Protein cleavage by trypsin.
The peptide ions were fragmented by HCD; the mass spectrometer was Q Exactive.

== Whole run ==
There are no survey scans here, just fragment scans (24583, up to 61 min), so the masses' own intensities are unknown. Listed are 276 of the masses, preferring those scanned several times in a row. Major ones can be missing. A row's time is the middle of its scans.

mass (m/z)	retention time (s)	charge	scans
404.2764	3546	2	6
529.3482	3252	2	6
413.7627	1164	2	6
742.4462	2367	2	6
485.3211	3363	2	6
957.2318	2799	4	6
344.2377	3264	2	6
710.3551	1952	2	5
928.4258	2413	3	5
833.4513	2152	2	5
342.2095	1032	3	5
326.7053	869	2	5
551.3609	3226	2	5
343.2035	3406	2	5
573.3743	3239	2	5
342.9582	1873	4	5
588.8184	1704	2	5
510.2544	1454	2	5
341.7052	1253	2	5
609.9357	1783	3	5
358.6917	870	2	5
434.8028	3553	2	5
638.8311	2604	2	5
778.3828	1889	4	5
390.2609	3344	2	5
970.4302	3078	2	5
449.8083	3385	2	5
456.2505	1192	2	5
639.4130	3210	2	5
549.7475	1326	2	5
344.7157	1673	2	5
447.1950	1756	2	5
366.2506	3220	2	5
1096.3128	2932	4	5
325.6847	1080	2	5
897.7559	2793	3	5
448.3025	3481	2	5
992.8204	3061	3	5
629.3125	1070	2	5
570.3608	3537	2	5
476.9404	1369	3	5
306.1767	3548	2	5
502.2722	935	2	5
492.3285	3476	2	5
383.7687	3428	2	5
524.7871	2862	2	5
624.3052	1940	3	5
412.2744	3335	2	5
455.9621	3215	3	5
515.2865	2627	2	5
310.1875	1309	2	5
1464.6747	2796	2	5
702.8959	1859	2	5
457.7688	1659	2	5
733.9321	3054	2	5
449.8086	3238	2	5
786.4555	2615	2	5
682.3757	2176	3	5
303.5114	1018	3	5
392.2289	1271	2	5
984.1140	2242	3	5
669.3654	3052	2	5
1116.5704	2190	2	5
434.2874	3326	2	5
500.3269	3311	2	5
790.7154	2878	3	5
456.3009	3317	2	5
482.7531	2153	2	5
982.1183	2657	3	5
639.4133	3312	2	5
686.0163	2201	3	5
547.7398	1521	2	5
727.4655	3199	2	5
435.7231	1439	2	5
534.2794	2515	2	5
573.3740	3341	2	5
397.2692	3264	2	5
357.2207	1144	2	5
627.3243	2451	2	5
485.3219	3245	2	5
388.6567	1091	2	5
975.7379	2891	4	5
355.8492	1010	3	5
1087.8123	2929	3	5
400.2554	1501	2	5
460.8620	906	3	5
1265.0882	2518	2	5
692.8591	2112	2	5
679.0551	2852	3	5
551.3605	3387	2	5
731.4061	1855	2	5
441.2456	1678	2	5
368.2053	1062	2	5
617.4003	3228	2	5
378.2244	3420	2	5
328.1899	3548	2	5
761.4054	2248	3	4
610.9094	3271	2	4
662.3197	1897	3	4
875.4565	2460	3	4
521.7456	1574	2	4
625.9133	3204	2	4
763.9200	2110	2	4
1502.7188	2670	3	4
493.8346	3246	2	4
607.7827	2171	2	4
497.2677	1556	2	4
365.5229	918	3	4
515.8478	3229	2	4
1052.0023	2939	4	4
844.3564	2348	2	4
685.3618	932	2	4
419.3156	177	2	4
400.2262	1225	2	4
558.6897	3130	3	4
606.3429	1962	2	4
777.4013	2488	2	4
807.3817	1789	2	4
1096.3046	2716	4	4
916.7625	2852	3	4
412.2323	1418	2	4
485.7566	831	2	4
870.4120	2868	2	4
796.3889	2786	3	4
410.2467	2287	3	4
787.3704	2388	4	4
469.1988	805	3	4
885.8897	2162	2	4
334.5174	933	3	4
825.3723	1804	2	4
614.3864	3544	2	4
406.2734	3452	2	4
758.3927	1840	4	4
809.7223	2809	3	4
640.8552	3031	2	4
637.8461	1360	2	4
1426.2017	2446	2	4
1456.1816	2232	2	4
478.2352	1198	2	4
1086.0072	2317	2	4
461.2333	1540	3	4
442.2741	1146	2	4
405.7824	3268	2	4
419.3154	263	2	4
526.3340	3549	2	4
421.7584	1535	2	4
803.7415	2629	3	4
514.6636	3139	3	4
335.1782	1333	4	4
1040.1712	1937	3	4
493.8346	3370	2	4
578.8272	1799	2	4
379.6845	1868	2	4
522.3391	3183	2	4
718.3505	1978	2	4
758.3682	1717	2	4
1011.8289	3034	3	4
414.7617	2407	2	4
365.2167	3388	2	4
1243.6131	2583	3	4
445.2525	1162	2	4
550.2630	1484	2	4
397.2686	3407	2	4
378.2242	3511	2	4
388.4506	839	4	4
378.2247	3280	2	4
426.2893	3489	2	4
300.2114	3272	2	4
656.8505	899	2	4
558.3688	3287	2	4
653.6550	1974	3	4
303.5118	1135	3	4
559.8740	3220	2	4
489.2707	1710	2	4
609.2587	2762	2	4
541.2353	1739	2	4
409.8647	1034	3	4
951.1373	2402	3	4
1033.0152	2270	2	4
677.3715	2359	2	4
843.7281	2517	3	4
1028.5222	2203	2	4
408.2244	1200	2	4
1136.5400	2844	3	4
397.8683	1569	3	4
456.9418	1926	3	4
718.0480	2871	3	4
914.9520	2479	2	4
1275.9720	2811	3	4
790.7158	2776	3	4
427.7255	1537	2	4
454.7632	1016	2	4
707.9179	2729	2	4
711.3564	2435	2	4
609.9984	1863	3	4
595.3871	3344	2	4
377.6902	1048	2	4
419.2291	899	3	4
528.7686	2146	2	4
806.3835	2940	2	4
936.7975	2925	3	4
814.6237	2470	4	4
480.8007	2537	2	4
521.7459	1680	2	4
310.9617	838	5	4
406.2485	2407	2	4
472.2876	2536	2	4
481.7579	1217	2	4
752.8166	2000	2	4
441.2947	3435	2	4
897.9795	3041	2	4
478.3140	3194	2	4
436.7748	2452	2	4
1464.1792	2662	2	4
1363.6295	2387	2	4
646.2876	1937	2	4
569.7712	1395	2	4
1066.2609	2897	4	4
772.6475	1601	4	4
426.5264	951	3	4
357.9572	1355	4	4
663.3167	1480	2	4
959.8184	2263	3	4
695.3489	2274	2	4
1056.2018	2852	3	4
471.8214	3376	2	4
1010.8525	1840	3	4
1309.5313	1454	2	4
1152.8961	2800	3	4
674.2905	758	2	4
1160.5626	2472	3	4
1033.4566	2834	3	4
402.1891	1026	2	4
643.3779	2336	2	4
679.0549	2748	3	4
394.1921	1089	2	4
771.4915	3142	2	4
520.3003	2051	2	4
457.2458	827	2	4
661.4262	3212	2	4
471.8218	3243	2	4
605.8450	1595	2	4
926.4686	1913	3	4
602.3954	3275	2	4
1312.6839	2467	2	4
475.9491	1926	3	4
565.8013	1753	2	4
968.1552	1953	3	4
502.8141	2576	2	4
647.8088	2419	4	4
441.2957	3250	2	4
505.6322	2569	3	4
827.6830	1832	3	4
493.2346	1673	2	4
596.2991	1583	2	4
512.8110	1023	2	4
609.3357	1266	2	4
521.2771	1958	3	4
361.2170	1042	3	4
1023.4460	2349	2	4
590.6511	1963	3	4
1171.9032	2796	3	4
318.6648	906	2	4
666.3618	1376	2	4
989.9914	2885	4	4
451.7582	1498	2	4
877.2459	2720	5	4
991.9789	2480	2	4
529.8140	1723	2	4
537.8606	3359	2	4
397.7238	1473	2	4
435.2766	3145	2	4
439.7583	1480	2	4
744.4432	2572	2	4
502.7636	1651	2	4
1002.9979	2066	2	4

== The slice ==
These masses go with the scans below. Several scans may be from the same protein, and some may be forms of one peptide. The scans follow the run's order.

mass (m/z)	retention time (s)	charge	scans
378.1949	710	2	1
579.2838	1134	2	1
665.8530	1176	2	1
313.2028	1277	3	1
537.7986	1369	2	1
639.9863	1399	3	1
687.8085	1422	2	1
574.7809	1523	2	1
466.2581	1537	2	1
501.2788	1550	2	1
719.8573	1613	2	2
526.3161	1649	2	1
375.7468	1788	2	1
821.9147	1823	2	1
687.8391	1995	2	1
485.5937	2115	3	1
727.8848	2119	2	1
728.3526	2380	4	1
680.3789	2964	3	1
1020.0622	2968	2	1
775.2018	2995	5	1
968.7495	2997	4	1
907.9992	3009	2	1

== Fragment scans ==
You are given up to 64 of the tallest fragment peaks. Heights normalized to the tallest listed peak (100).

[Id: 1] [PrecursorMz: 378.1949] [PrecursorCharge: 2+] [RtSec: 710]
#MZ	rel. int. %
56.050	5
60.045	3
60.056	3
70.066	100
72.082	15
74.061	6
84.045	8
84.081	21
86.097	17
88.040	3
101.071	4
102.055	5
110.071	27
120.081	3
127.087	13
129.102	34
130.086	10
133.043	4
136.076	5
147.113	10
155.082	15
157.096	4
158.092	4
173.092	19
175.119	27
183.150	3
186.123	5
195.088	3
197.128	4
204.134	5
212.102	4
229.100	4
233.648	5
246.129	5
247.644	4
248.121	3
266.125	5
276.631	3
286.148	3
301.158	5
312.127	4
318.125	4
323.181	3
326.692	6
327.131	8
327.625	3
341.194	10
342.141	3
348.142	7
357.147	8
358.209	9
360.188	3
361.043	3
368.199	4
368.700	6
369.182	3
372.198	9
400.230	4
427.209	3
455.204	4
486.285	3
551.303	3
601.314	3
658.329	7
Proposed peptides:
1) PGPYHGK - 95%
Fragment annotation:
70.066	imm. P
129.102	y1-H2O+
110.071	imm. H
84.081	imm. K-NH3
155.082	b2+
127.087	a2+
341.194	y3+
147.113	y1+
130.086	y1-NH3+
658.329	y6+
204.134	y2+
186.123	y2-H2O+
136.076	imm. Y
301.158	y5++
455.204	int GPYH
276.631	b5++
323.181	y3-H2O+
601.314	y5+

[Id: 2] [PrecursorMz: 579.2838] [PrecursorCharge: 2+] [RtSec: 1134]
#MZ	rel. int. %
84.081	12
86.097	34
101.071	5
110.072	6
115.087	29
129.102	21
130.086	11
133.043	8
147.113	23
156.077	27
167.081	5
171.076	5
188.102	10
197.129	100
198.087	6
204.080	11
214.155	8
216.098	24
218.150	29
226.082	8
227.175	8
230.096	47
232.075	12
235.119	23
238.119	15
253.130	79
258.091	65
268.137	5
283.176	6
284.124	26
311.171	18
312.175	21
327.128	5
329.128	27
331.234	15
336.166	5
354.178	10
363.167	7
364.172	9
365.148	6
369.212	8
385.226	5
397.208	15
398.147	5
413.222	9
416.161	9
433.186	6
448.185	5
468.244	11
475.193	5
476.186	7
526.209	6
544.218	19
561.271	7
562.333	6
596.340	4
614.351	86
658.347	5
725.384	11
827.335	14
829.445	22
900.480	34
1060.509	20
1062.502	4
Proposed peptides:
1) PC(cam)ASQPGEIAK - 99%
Fragment annotation:
614.351	y6+
258.091	b2+
230.096	a2+
900.480	y9+
86.097	imm. L/I
218.150	y2+
329.128	b3+
284.124	int PGE
216.098	int SQ
147.113	y1+
829.445	y8+
129.102	y1-H2O+
1060.509	y10+
544.218	b5+
331.234	y3+
397.208	int PGEI
827.335	b8+
84.081	imm. K-NH3
232.075	int C(cam)A
468.244	int PGEIA
204.080	int C(cam)A-CO
725.384	y7-NH3+
130.086	y1-NH3+
188.102	int SQ-CO
416.161	b4+
133.043	imm. C(cam)
526.209	b5-H2O+
198.087	int SQ-H2O
101.071	imm. Q
398.147	b4-H2O+
596.340	y6-H2O+

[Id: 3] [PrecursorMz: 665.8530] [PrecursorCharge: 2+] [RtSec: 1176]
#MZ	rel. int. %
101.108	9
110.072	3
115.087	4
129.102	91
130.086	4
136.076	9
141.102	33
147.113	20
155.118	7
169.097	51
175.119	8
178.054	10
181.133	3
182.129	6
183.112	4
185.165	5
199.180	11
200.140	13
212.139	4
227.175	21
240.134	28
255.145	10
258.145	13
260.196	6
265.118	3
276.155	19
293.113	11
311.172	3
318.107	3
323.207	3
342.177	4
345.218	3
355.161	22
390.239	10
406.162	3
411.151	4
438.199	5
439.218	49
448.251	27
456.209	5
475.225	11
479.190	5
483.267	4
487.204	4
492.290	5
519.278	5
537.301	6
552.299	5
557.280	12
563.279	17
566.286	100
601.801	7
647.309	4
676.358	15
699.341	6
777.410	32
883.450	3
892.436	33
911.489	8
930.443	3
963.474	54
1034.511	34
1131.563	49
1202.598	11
Proposed peptides:
1) KAPAADTIDATTR - 99%
Fragment annotation:
566.286	y11++
963.474	y9+
169.097	int AP
1131.563	y11+
1034.511	y10+
892.436	y8+
141.102	int AP-CO
777.410	y7+
240.134	int APA
448.251	y4+
355.161	int PAAD
563.279	y5+
676.358	y6+
200.140	b2+
557.280	y11-H2O++
1202.598	y12+
101.108	a1+
175.119	y1+
601.801	y12++
182.129	b2-H2O+
456.209	int PAADT
183.112	b2-NH3+
883.450	b9+
311.172	int APAA

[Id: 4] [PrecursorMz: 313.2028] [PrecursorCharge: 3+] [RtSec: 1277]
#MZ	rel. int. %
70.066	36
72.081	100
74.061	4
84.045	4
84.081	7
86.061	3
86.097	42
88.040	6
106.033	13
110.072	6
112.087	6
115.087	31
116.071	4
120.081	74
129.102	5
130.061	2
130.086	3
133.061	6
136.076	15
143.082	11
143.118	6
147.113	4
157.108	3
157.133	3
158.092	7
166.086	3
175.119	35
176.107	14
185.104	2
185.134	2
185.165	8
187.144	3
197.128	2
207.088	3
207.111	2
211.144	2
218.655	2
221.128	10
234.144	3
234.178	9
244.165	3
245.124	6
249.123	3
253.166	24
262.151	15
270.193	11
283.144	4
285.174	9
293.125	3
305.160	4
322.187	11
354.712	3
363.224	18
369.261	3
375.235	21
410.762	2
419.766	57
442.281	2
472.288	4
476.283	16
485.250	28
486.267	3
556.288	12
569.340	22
Proposed peptides:
1) VLRPPISR - 99%
Fragment annotation:
72.081	imm. V
419.766	y7++
86.097	imm. L/I
70.066	imm. P
175.119	y1+
569.340	y5+
375.235	y3+
363.224	y6++
262.151	y2+
270.193	int LR
285.174	y5++
185.165	a2+
158.092	y1-NH3+
245.124	y2-NH3+
112.087	imm. R-NH3
472.288	y4+
157.108	y1-H2O+
354.712	y6-NH3++
369.261	b3+
211.144	int PI
410.762	y7-H2O++
185.134	b3++

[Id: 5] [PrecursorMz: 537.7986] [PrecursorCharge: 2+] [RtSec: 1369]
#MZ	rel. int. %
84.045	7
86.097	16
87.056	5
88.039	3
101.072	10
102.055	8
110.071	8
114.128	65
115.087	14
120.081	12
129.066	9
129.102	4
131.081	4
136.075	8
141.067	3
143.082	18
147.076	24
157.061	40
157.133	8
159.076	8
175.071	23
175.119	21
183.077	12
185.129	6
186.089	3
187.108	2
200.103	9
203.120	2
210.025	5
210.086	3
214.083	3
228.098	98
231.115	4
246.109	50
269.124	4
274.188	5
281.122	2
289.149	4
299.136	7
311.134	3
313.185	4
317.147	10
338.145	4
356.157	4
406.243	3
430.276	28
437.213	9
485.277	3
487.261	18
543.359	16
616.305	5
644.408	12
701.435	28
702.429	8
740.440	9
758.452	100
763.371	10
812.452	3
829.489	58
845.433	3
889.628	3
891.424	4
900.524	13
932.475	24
Proposed peptides:
1) SSAAGGTLGVVR - 99%
Fragment annotation:
758.452	y8+
228.098	b3-H2O+
829.489	y9+
246.109	b3+
157.061	b2-H2O+
430.276	y4+
701.435	y7+
147.076	a2+
175.071	b2+
175.119	y1+
143.082	int AA
86.097	imm. L/I
543.359	y5+
115.087	int AA-CO
900.524	y10+
644.408	y6+
101.072	int AG-CO
317.147	b4+
740.440	y8-H2O+
129.066	int AG
200.103	int AAG
159.076	int SA
299.136	b4-H2O+
274.188	y2+
131.081	int SA-CO
356.157	b5-H2O+
289.149	a4+
406.243	y9-H2O++
141.067	int SA-H2O
485.277	y11-H2O++
186.089	int AGG
Likely interfering peptide: LAQFEPSQR/2 at m/z 538.28, with b2+ 185.129, b3+ 313.185, y4+ 487.261, y5+ 616.305, y6+ 763.371

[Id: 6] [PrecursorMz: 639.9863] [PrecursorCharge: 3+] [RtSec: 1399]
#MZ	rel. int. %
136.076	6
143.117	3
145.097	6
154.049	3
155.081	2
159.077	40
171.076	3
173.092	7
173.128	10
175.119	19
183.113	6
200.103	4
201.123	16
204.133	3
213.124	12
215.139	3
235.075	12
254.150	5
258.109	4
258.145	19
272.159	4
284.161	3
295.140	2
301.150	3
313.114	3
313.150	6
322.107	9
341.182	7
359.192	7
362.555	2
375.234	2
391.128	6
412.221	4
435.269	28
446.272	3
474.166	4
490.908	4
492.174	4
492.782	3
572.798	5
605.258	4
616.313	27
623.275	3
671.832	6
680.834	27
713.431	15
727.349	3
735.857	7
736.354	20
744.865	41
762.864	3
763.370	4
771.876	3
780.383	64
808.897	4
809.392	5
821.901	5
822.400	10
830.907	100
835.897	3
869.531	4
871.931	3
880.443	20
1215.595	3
Proposed peptides:
1) SAVTAQESC(cam)DRPGLATVR - 99%
Fragment annotation:
830.907	y15++
780.383	y14++
744.865	y13++
159.077	b2+
435.269	y8++
616.313	y11++
680.834	y12++
736.354	y13-NH3++
880.443	y16++
258.145	b3+
175.119	y1+
201.123	int VT
713.431	y7+
173.128	int VT-CO
822.400	y15-NH3++
359.192	b4+
341.182	b4-H2O+
173.092	int TA
735.857	y13-H2O++
183.113	int VT-H2O
145.097	int TA-CO
671.832	y12-H2O++
254.150	int AVT-H2O
572.798	y10++
821.901	y15-H2O++
869.531	y8+
412.221	b5-H2O+
200.103	int AQ
258.109	int QE
272.159	int AVT
492.782	y9++
446.272	y4+
771.876	y14-NH3++
871.931	y16-NH3++
301.150	int TAQ
155.081	int PG
375.234	y3+

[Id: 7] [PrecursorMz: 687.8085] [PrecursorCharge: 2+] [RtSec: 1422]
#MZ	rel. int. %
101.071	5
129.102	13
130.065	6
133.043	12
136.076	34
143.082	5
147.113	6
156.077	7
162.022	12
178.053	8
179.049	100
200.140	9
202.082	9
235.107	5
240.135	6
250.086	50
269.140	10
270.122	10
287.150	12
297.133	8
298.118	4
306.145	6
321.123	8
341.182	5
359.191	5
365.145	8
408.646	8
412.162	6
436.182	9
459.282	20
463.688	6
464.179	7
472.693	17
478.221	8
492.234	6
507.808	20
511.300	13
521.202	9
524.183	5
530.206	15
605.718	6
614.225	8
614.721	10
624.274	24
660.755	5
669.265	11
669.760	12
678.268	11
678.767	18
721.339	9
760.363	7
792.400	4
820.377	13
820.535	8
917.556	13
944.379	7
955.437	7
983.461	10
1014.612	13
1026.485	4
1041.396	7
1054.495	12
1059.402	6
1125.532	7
Proposed peptides:
1) VSAGGHDPVYAAAC(cam) - 90%
Fragment annotation:
179.049	y1+
250.086	y2+
136.076	imm. Y
624.274	b7+
133.043	imm. C(cam)
1054.495	b11+
983.461	b10+
321.123	y3+
1125.532	b12+
492.234	b10++
240.135	b3-H2O+
306.145	int YAA

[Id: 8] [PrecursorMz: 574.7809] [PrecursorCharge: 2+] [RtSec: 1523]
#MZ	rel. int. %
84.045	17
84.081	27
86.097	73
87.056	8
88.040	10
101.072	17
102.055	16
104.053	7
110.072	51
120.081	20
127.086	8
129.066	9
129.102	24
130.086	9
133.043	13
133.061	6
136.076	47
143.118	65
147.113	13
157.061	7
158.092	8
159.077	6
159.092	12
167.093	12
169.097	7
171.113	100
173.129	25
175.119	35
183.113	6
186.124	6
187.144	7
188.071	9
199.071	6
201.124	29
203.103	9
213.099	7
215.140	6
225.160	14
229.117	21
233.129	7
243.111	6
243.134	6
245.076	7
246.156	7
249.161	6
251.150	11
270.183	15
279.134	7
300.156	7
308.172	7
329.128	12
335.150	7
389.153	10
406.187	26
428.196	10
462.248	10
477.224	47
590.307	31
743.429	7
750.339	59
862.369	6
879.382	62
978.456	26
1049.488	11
Proposed peptides:
1) VAVEC(cam)LAAC(cam)R - 99%
Fragment annotation:
171.113	b2+
86.097	imm. L/I
143.118	a2+
879.382	y7+
750.339	y6+
477.224	y4+
175.119	y1+
590.307	y5+
201.124	int VE-CO
406.187	y3+
978.456	y8+
229.117	int VE
84.045	imm. E-H2O
102.055	imm. E
270.183	b3+
133.043	imm. C(cam)
1049.488	y9+
158.092	y1-NH3+
335.150	y2+
300.156	int AVE

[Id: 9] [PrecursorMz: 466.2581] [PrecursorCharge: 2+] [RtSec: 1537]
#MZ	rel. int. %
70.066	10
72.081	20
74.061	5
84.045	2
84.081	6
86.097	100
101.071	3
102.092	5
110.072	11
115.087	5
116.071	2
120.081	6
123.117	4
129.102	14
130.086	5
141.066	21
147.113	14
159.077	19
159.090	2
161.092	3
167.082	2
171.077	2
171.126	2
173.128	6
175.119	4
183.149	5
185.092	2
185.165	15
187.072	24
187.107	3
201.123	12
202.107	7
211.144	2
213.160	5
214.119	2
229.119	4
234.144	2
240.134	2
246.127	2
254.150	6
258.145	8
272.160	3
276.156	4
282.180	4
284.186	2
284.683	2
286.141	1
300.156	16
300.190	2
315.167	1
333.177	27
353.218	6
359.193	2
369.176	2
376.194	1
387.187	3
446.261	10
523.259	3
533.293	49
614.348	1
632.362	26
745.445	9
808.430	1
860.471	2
Proposed peptides:
1) ADLVSIGEK - 99%
Fragment annotation:
86.097	imm. L/I
533.293	y5+
333.177	y3+
632.362	y6+
187.072	b2+
72.081	imm. V
159.077	a2+
300.156	b3+
185.165	int LV-CO
147.113	y1+
129.102	y1-H2O+
201.123	int SI
446.261	y4+
745.445	y7+
258.145	y2-H2O+
173.128	int SI-CO
84.081	imm. K-NH3
130.086	y1-NH3+
213.160	int LV
276.156	y2+
282.180	int LVS-H2O
229.119	int DL
272.160	a3+
187.107	int VS
387.187	int SIGE
84.045	imm. E-H2O
300.190	int LVS
860.471	y8+
315.167	y3-H2O+
614.348	y6-H2O+

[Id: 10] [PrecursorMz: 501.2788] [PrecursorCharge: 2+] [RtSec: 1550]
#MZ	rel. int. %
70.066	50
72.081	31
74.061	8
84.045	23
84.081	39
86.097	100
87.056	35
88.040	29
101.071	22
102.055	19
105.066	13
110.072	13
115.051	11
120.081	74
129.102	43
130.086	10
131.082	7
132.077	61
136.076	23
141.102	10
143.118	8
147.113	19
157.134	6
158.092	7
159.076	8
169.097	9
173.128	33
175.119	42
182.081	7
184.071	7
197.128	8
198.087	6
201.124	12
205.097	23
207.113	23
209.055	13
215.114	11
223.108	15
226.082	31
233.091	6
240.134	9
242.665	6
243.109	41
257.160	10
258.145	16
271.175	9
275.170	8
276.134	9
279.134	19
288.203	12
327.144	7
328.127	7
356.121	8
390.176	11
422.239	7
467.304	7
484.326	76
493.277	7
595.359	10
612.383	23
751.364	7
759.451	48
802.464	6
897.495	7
Proposed peptides:
1) NQFQPVLR - 98%
Fragment annotation:
86.097	imm. L/I
484.326	y4+
120.081	imm. F
70.066	imm. P
759.451	y6+
175.119	y1+
243.109	b2+
87.056	a1+
226.082	b2-NH3+
72.081	imm. V
612.383	y5+
84.045	imm. Q-NH3
101.071	imm. Q
288.203	y2+
390.176	b3+
215.114	a2+
595.359	y5-NH3+
276.134	int QF
271.175	y2-NH3+
197.128	int PV
158.092	y1-NH3+
242.665	y4++

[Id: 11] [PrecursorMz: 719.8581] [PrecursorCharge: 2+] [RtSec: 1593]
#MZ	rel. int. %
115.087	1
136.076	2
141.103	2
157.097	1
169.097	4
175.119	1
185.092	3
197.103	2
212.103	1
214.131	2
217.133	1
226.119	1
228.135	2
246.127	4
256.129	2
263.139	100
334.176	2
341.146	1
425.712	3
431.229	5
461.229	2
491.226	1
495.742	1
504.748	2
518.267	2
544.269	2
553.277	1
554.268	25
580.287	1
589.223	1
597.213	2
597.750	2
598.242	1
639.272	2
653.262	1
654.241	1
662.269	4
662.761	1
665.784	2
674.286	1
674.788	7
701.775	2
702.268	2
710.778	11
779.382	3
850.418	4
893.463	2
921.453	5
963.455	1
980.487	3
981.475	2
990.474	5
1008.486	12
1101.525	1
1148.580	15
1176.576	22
Proposed peptides:
1) GRPQDPGAAASPAPF - 99%
Fragment annotation:
263.139	y2+
554.268	b5+
1176.576	b13+
1148.580	a13+
1008.486	b11+
990.474	b11-H2O+
921.453	b10+
431.229	y4+
169.097	int PA
850.418	b9+
980.487	a11+
425.712	b9++
185.092	int SP
779.382	b8+
256.129	int ASP
334.176	y3+
461.229	b10++
893.463	a10+
214.131	b2+
504.748	b11++
197.103	b2-NH3+
141.103	int PA-CO
544.269	b12-H2O++
495.742	b11-H2O++
341.146	int PQD
226.119	int PQ
553.277	b12++
157.097	int SP-CO

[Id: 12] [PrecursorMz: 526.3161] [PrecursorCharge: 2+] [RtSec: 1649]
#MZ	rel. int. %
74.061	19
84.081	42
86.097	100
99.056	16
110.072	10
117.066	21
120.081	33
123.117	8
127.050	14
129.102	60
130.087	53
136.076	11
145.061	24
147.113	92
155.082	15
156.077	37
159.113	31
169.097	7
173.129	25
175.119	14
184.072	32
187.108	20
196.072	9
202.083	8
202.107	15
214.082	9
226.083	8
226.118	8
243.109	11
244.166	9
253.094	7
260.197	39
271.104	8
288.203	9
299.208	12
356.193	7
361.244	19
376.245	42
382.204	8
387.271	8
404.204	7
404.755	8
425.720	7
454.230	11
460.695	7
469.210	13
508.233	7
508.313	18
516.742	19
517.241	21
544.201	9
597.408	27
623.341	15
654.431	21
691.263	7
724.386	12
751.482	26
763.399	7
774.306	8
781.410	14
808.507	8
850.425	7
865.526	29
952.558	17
Proposed peptides:
1) VSGGPGPLVLR - 99%
Fragment annotation:
86.097	imm. L/I
376.245	y7++
184.072	int SGG-H2O
159.113	a2+
865.526	y9+
597.408	y5+
751.482	y7+
654.431	y6+
187.108	b2+
952.558	y10+
175.119	y1+
299.208	y5++
288.203	y2+
404.755	y8++
202.083	int SGG
226.118	b3-H2O+
387.271	y3+
808.507	y8+
169.097	b2-H2O+

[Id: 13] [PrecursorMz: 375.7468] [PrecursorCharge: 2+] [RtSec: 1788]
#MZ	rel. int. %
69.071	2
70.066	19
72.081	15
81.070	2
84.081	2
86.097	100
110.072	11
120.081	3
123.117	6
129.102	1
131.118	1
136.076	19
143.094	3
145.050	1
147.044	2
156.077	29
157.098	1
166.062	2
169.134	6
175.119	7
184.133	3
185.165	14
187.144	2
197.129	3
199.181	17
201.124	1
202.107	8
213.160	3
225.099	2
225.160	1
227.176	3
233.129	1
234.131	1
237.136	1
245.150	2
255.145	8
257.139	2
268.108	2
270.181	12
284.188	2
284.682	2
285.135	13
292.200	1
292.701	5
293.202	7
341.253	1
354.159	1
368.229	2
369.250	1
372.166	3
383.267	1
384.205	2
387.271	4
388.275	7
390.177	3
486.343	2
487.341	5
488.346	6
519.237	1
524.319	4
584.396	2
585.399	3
Proposed peptides:
1) ILGVLVH - 85%
Fragment annotation:
86.097	imm. L/I
156.077	y1+
199.181	a2+
72.081	imm. V
185.165	int VL-CO
270.181	int LGV
110.072	imm. H
255.145	y2+
524.319	y5+
213.160	int VL
227.176	b2+
368.229	y3+
157.098	int GV
369.250	int GVLV
237.136	y2-H2O+
383.267	b4+
129.102	int GV-CO

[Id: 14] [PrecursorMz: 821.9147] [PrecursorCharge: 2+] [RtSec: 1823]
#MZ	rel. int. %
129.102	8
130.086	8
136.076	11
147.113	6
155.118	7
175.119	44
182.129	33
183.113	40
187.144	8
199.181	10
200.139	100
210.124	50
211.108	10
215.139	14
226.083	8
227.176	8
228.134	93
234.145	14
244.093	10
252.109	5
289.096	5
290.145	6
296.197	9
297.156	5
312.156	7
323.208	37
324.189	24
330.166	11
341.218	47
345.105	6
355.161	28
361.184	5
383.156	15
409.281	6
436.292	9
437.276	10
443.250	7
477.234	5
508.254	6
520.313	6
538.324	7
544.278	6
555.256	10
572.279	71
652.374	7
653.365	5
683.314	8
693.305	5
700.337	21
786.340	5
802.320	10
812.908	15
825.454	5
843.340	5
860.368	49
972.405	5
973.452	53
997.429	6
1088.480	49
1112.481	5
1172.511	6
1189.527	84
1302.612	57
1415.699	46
Proposed peptides:
1) QVILTDLC(cam)QPNADR - 99%
Fragment annotation:
200.139	a2+
228.134	b2+
1189.527	y10+
572.279	y5+
1302.612	y11+
973.452	y8+
210.124	b2-H2O+
1088.480	y9+
860.368	y7+
341.218	b3+
1415.699	y12+
175.119	y1+
323.208	b3-H2O+
324.189	b3-NH3+
700.337	y6+
812.908	prec-H2O++
215.139	int LT
330.166	int LTD
199.181	int IL-CO
555.256	y5-NH3+
437.276	b4-NH3+
211.108	b2-NH3+
436.292	b4-H2O+
227.176	int IL
683.314	y6-NH3+
187.144	int LT-CO
312.156	int LTD-H2O
443.250	int ILTD
538.324	b5-NH3+
1172.511	y10-NH3+
290.145	y2+
289.096	int C(cam)Q
361.184	y3+
843.340	y7-NH3+

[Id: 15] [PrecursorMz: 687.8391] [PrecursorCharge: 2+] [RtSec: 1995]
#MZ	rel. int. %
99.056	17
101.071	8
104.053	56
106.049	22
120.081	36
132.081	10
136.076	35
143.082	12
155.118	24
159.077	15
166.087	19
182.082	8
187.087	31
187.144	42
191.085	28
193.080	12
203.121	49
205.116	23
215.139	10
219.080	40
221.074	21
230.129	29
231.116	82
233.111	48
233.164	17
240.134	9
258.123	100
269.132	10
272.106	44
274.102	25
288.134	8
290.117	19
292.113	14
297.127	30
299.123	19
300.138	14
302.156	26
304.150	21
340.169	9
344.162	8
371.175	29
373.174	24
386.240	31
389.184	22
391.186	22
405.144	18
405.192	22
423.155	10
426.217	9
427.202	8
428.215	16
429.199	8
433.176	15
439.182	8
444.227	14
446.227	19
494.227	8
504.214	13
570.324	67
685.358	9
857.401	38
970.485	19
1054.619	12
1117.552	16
Proposed peptides:
1) AWFLGDDPSPAAK - 99%
Fragment annotation:
258.123	b2+
570.324	y6+
857.401	y9+
120.081	imm. F
386.240	y4+
230.129	a2+
405.192	b3+
970.485	y10+
1117.552	y11+
240.134	int PAA
685.358	y7+
429.199	y9++

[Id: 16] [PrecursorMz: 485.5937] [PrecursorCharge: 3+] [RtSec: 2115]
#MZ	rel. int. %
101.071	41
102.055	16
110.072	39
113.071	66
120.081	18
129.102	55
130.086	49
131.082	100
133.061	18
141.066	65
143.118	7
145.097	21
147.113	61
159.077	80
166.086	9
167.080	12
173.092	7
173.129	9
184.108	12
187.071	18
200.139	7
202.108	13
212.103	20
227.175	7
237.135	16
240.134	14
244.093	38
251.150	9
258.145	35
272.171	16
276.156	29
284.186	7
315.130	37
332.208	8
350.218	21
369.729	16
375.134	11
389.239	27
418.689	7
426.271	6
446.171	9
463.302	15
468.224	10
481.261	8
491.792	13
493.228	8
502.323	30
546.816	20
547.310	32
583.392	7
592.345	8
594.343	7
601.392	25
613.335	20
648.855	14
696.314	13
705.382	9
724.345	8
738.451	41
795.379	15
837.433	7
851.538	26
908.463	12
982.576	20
Proposed peptides:
1) GTADQMLHVLLEK - 99%
Fragment annotation:
131.082	a2+
159.077	b2+
141.066	b2-H2O+
147.113	y1+
129.102	y1-H2O+
130.086	y1-NH3+
738.451	y6+
101.071	imm. Q
110.072	imm. H
244.093	int DQ
315.130	int ADQ
258.145	y2-H2O+
547.310	y9-NH3++
502.323	y4+
276.156	y2+
389.239	y3+
851.538	y7+
601.392	y5+
145.097	int TA-CO
350.218	int LHV
982.576	y8+
212.103	b3-H2O+
613.335	y10++
546.816	y9-H2O++
187.071	int AD
102.055	imm. E
369.729	y6++
237.135	int HV
463.302	int LHVL
648.855	y11++
491.792	y8++
375.134	int DQM
468.224	b9-H2O++
251.150	int LH
446.171	int ADQM
481.261	int MLHV
173.092	int TA
418.689	b8-H2O++
227.175	int LL
426.271	y7++

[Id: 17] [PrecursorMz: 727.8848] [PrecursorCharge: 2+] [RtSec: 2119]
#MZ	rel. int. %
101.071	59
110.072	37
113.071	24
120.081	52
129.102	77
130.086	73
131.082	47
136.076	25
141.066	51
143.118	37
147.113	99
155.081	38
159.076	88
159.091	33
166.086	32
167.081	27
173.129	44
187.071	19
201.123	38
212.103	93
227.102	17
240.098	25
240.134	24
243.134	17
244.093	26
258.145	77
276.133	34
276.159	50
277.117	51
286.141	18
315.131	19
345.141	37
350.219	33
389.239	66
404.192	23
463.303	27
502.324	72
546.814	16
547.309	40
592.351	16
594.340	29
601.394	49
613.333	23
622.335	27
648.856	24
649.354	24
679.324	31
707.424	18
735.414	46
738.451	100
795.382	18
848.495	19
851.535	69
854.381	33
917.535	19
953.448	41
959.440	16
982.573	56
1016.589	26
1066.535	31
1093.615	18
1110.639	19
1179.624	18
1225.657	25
Same neutral mass as scan 16, at another charge and at about the same time. Recurring here: scan 16's y3+, y4+, y5+, y6+, y7+, y8+, y10++ and y11++.
Proposed peptides:
1) GTADQMLHVLLEK - 99%
Fragment annotation:
738.451	y6+
147.113	y1+
212.103	b3-H2O+
159.076	b2+
129.102	y1-H2O+
258.145	y2-H2O+
130.086	y1-NH3+
502.324	y4+
851.535	y7+
389.239	y3+
101.071	imm. Q
982.573	y8+
141.066	b2-H2O+
276.159	y2+
601.394	y5+
131.082	a2+
953.448	b9+
547.309	y9-NH3++
345.141	b4+
110.072	imm. H
350.219	int LHV
854.381	b8+
1066.535	b10+
463.303	int LHVL
244.093	int DQ
1225.657	y10+
649.354	y11++ 13C
648.856	y11++
613.333	y10++
1110.639	y9+
315.131	int ADQ
187.071	int AD
1093.615	y9-NH3+
1179.624	b11+
243.134	int LE
546.814	y9-H2O++

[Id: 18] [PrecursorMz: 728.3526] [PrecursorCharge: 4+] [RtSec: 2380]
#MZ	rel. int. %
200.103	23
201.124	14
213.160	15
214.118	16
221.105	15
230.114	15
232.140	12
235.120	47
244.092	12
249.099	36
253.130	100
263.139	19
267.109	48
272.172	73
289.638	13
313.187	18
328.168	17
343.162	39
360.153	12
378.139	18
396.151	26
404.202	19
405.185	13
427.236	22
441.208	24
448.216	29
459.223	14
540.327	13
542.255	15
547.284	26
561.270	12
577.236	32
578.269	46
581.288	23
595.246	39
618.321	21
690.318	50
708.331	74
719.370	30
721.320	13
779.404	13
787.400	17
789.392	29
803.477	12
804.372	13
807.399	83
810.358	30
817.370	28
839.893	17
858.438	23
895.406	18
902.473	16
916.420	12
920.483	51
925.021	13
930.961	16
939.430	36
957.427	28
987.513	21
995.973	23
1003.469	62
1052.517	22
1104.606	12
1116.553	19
Proposed peptides:
1) EHEAQLVILAQALDHYDC(cam)LIHSTPH - 90%
Fragment annotation:
253.130	y2+
807.399	b7+
708.331	b6+
920.483	b8+
690.318	y11++
267.109	b2+
235.120	y2-H2O+
578.269	y5+
595.246	b5+
249.099	b2-H2O+
939.430	y16++
577.236	b5-H2O+
789.392	b7-H2O+
396.151	b3+
441.208	y4+
995.973	y17++
200.103	int AQ
1052.517	y18++
404.202	b7++
895.406	y15-NH3++
313.187	int AQL
378.139	b3-H2O+
839.893	y14++
902.473	b8-H2O+
221.105	y4++
213.160	int LV
804.372	y13++
779.404	a7+
289.638	y5++
1104.606	b10+

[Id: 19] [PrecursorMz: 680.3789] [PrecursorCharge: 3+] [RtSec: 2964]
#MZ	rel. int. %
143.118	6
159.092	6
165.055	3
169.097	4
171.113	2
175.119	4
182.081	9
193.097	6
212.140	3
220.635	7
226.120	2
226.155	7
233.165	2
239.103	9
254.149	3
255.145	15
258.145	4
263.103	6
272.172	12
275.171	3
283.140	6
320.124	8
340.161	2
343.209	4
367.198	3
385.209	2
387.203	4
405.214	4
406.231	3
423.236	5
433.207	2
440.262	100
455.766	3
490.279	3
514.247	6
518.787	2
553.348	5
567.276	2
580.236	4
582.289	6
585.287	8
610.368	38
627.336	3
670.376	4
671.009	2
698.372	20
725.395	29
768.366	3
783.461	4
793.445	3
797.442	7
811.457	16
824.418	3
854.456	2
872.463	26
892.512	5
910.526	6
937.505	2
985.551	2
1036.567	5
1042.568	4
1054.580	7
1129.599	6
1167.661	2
Proposed peptides:
1) LPSSLEALVSGLFDGIPAPR - 99%
Fragment annotation:
440.262	y4+
610.368	y6+
725.395	y7+
872.463	y8+
698.372	b7+
811.457	b8+
255.145	y2-NH3+
272.172	y2+
320.124	int FDG
585.287	int PSSLEA
220.635	y4++
1054.580	b11+
910.526	b9+
263.103	int FD
514.247	int PSSLE
1129.599	y11+
143.118	int GL-CO
1036.567	b11-H2O+
423.236	y4-NH3+
553.348	y5+
892.512	b9-H2O+
175.119	y1+
405.214	int SGLF
783.461	a8+
670.376	a7+
1042.568	y10+
258.145	int SGL
169.097	int PA
343.209	y3+
627.336	b6+
367.198	b4-H2O+
793.445	b8-H2O+
385.209	b4+
1167.661	b12+
171.113	int GL
854.456	y8-H2O+
433.207	int GLFD
985.551	y9+

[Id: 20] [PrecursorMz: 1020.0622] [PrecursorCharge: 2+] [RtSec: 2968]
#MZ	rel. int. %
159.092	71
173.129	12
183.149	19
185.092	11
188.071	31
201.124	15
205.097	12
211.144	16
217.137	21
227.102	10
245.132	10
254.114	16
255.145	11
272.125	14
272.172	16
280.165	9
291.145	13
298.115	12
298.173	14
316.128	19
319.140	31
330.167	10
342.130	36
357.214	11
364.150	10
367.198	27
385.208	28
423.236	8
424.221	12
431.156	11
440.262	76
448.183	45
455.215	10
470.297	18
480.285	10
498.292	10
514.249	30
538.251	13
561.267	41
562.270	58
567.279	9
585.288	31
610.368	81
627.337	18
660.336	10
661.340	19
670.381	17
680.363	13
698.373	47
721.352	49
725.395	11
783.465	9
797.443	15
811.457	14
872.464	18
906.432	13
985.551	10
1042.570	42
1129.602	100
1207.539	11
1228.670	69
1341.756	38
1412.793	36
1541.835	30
Same neutral mass as scan 19, at another charge and at about the same time. Recurring here: scan 19's y2+, y4+, y6+, y7+, y8+, y9+, y10+ and y11+.
Proposed peptides:
1) LPSSLEALVSGLFDGIPAPR - 99%
Fragment annotation:
1129.602	y11+
610.368	y6+
440.262	y4+
1228.670	y12+
698.373	b7+
1042.570	y10+
1341.756	y13+
1412.793	y14+
585.288	int PSSLEA
514.249	int PSSLE
1541.835	y15+
385.208	b4+
367.198	b4-H2O+
183.149	a2+
627.337	b6+
872.464	y8+
470.297	a5+
670.381	a7+
211.144	b2+
272.172	y2+
254.114	int PSS-H2O
201.124	int SL
272.125	int PSS
811.457	b8+
298.173	b3+
680.363	b7-H2O+
173.129	int SL-CO
185.092	int PS
255.145	y2-NH3+
725.395	y7+
357.214	a4+
498.292	b5+
985.551	y9+
330.167	int SLE
480.285	b5-H2O+
783.465	a8+
280.165	b3-H2O+
423.236	y4-NH3+

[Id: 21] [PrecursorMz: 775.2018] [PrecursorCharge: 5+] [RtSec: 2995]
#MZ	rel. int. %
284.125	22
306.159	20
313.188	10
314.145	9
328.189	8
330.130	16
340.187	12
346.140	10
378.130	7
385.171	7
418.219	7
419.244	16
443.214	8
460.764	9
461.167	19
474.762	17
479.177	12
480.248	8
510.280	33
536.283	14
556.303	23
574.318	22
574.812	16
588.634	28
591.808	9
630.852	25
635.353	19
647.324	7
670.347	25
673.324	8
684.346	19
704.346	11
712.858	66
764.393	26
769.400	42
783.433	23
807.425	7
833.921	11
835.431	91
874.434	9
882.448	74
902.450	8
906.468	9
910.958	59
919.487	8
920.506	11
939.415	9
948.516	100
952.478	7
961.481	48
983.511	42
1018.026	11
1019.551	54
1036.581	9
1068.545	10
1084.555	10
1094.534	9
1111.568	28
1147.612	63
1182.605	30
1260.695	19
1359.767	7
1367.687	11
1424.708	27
Proposed peptides:
1) DLVAHVEALAQLVDDFTLTGPELGGQAQAELNHLMR - 99%
Fragment annotation:
948.516	b9+
835.431	b8+
882.448	y16++
712.858	y13++
1147.612	b11+
910.958	y17++
1019.551	b10+
961.481	y18++
983.511	y8+
769.400	y14++
510.280	b10++
1182.605	y10+
588.634	y16+++
1111.568	y9+
1424.708	y13+
764.393	b7+
630.852	b12++
670.347	y5+
556.303	y4+
783.433	y6+
284.125	int GPE
306.159	y2+
1260.695	b12+
635.353	b6+
684.346	y12++
474.762	b9++
419.244	y3+
330.130	int VDD
536.283	b5+
340.187	int PEL
479.177	int DDFT
704.346	y13-NH3++
1018.026	y19++
1367.687	y12+
833.921	y15++
1068.545	y20++
313.188	int LAQ
591.808	y10++
314.145	int GGQA
1094.534	y9-NH3+
443.214	int LVDD
902.450	y17-NH3++
328.189	b3+
1359.767	b13+
385.171	int TGPE
647.324	y11-NH3++
952.478	y18-H2O++
378.130	int DDF
418.219	b8++

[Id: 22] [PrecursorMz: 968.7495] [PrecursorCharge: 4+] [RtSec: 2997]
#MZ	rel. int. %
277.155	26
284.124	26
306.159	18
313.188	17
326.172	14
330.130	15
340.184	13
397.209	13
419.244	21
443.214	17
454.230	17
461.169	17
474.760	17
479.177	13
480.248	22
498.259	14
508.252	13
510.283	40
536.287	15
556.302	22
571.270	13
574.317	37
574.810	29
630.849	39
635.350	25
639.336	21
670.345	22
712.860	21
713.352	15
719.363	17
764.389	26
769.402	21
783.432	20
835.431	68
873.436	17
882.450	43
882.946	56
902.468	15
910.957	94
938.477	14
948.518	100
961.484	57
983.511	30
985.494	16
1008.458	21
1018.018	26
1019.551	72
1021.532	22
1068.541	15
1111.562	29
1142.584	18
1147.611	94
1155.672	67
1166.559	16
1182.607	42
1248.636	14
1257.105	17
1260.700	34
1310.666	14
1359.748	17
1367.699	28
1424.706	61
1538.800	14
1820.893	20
The same neutral mass as scan 21, at another charge and at about the same time. Shared peaks include that scan's y13+, y13++, y14++, y16++, y17++, y18++, y19++ and y20++.
Proposed peptides:
1) DLVAHVEALAQLVDDFTLTGPELGGQAQAELNHLMR - 99%
Fragment annotation:
948.518	b9+
1147.611	b11+
910.957	y17++
1019.551	b10+
835.431	b8+
1424.706	y13+
961.484	y18++
882.946	y16++ 13C
882.450	y16++
1182.607	y10+
510.283	b10++
630.849	b12++
574.317	b11++
1260.700	b12+
983.511	y8+
1111.562	y9+
1367.699	y12+
284.124	int GPE
764.389	b7+
1018.018	y19++
635.350	b6+
670.345	y5+
556.302	y4+
419.244	y3+
712.860	y13++
769.402	y14++
783.432	y6+
1820.893	y17+
306.159	y2+
474.760	b9++
1359.748	b13+
443.214	int LVDD
1257.105	y23++
313.188	int LAQ
873.436	y16-H2O++
454.230	int PELGG
1068.541	y20++
330.130	int VDD
536.287	b5+
1310.666	y11+
340.184	int PEL
479.177	int DDFT
397.209	int GPEL

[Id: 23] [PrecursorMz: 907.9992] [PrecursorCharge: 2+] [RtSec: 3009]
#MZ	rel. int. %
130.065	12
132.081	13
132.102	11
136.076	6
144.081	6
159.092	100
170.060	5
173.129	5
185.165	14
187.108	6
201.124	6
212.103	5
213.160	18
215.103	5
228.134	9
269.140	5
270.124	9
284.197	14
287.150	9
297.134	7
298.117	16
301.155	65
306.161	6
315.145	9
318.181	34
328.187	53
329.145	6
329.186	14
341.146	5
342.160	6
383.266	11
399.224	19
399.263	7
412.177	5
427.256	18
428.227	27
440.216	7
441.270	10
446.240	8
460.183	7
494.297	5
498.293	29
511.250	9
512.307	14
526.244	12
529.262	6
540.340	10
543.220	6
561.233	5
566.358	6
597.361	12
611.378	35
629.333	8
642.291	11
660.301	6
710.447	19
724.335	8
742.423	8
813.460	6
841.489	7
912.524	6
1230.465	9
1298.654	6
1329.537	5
Proposed peptides:
1) VLDVLAVMAEQTVQWL - 90%
Fragment annotation:
159.092	imm. W
328.187	b3+
611.378	b6+
318.181	y2+
428.227	y3-H2O+
399.224	int DVLA
710.447	b7+
427.256	b4+
213.160	b2+
284.197	int VLA
185.165	a2+
132.102	y1+
383.266	int VLAV
540.340	b5+
441.270	int LDVL
228.134	int VQ
315.145	int QW
287.150	int QW-CO
446.240	y3+
629.333	y5-NH3+
399.263	a4+
841.489	b8+
201.124	int TV
187.108	int DV-CO
912.524	b9+
329.145	int AEQ
215.103	int DV
173.129	int TV-CO

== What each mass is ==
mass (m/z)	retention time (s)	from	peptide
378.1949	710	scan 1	PGPYHGK
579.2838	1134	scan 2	PC(cam)ASQPGEIAK
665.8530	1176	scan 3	KAPAADTIDATTR
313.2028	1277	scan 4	VLRPPISR
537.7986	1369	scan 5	SSAAGGTLGVVR
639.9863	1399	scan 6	SAVTAQESC(cam)DRPGLATVR
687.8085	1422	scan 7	VSAGGHDPVYAAAC(cam)
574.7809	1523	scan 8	VAVEC(cam)LAAC(cam)R
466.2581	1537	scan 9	ADLVSIGEK
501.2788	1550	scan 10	NQFQPVLR
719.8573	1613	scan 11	GRPQDPGAAASPAPF
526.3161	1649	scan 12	VSGGPGPLVLR
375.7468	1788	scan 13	ILGVLVH
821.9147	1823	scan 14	QVILTDLC(cam)QPNADR
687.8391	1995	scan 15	AWFLGDDPSPAAK
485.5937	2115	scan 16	GTADQMLHVLLEK
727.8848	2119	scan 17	GTADQMLHVLLEK
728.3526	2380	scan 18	EHEAQLVILAQALDHYDC(cam)LIHSTPH
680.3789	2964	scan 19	LPSSLEALVSGLFDGIPAPR
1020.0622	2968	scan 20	LPSSLEALVSGLFDGIPAPR
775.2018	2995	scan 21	DLVAHVEALAQLVDDFTLTGPELGGQAQAELNHLMR
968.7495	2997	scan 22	DLVAHVEALAQLVDDFTLTGPELGGQAQAELNHLMR
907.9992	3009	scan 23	VLDVLAVMAEQTVQWL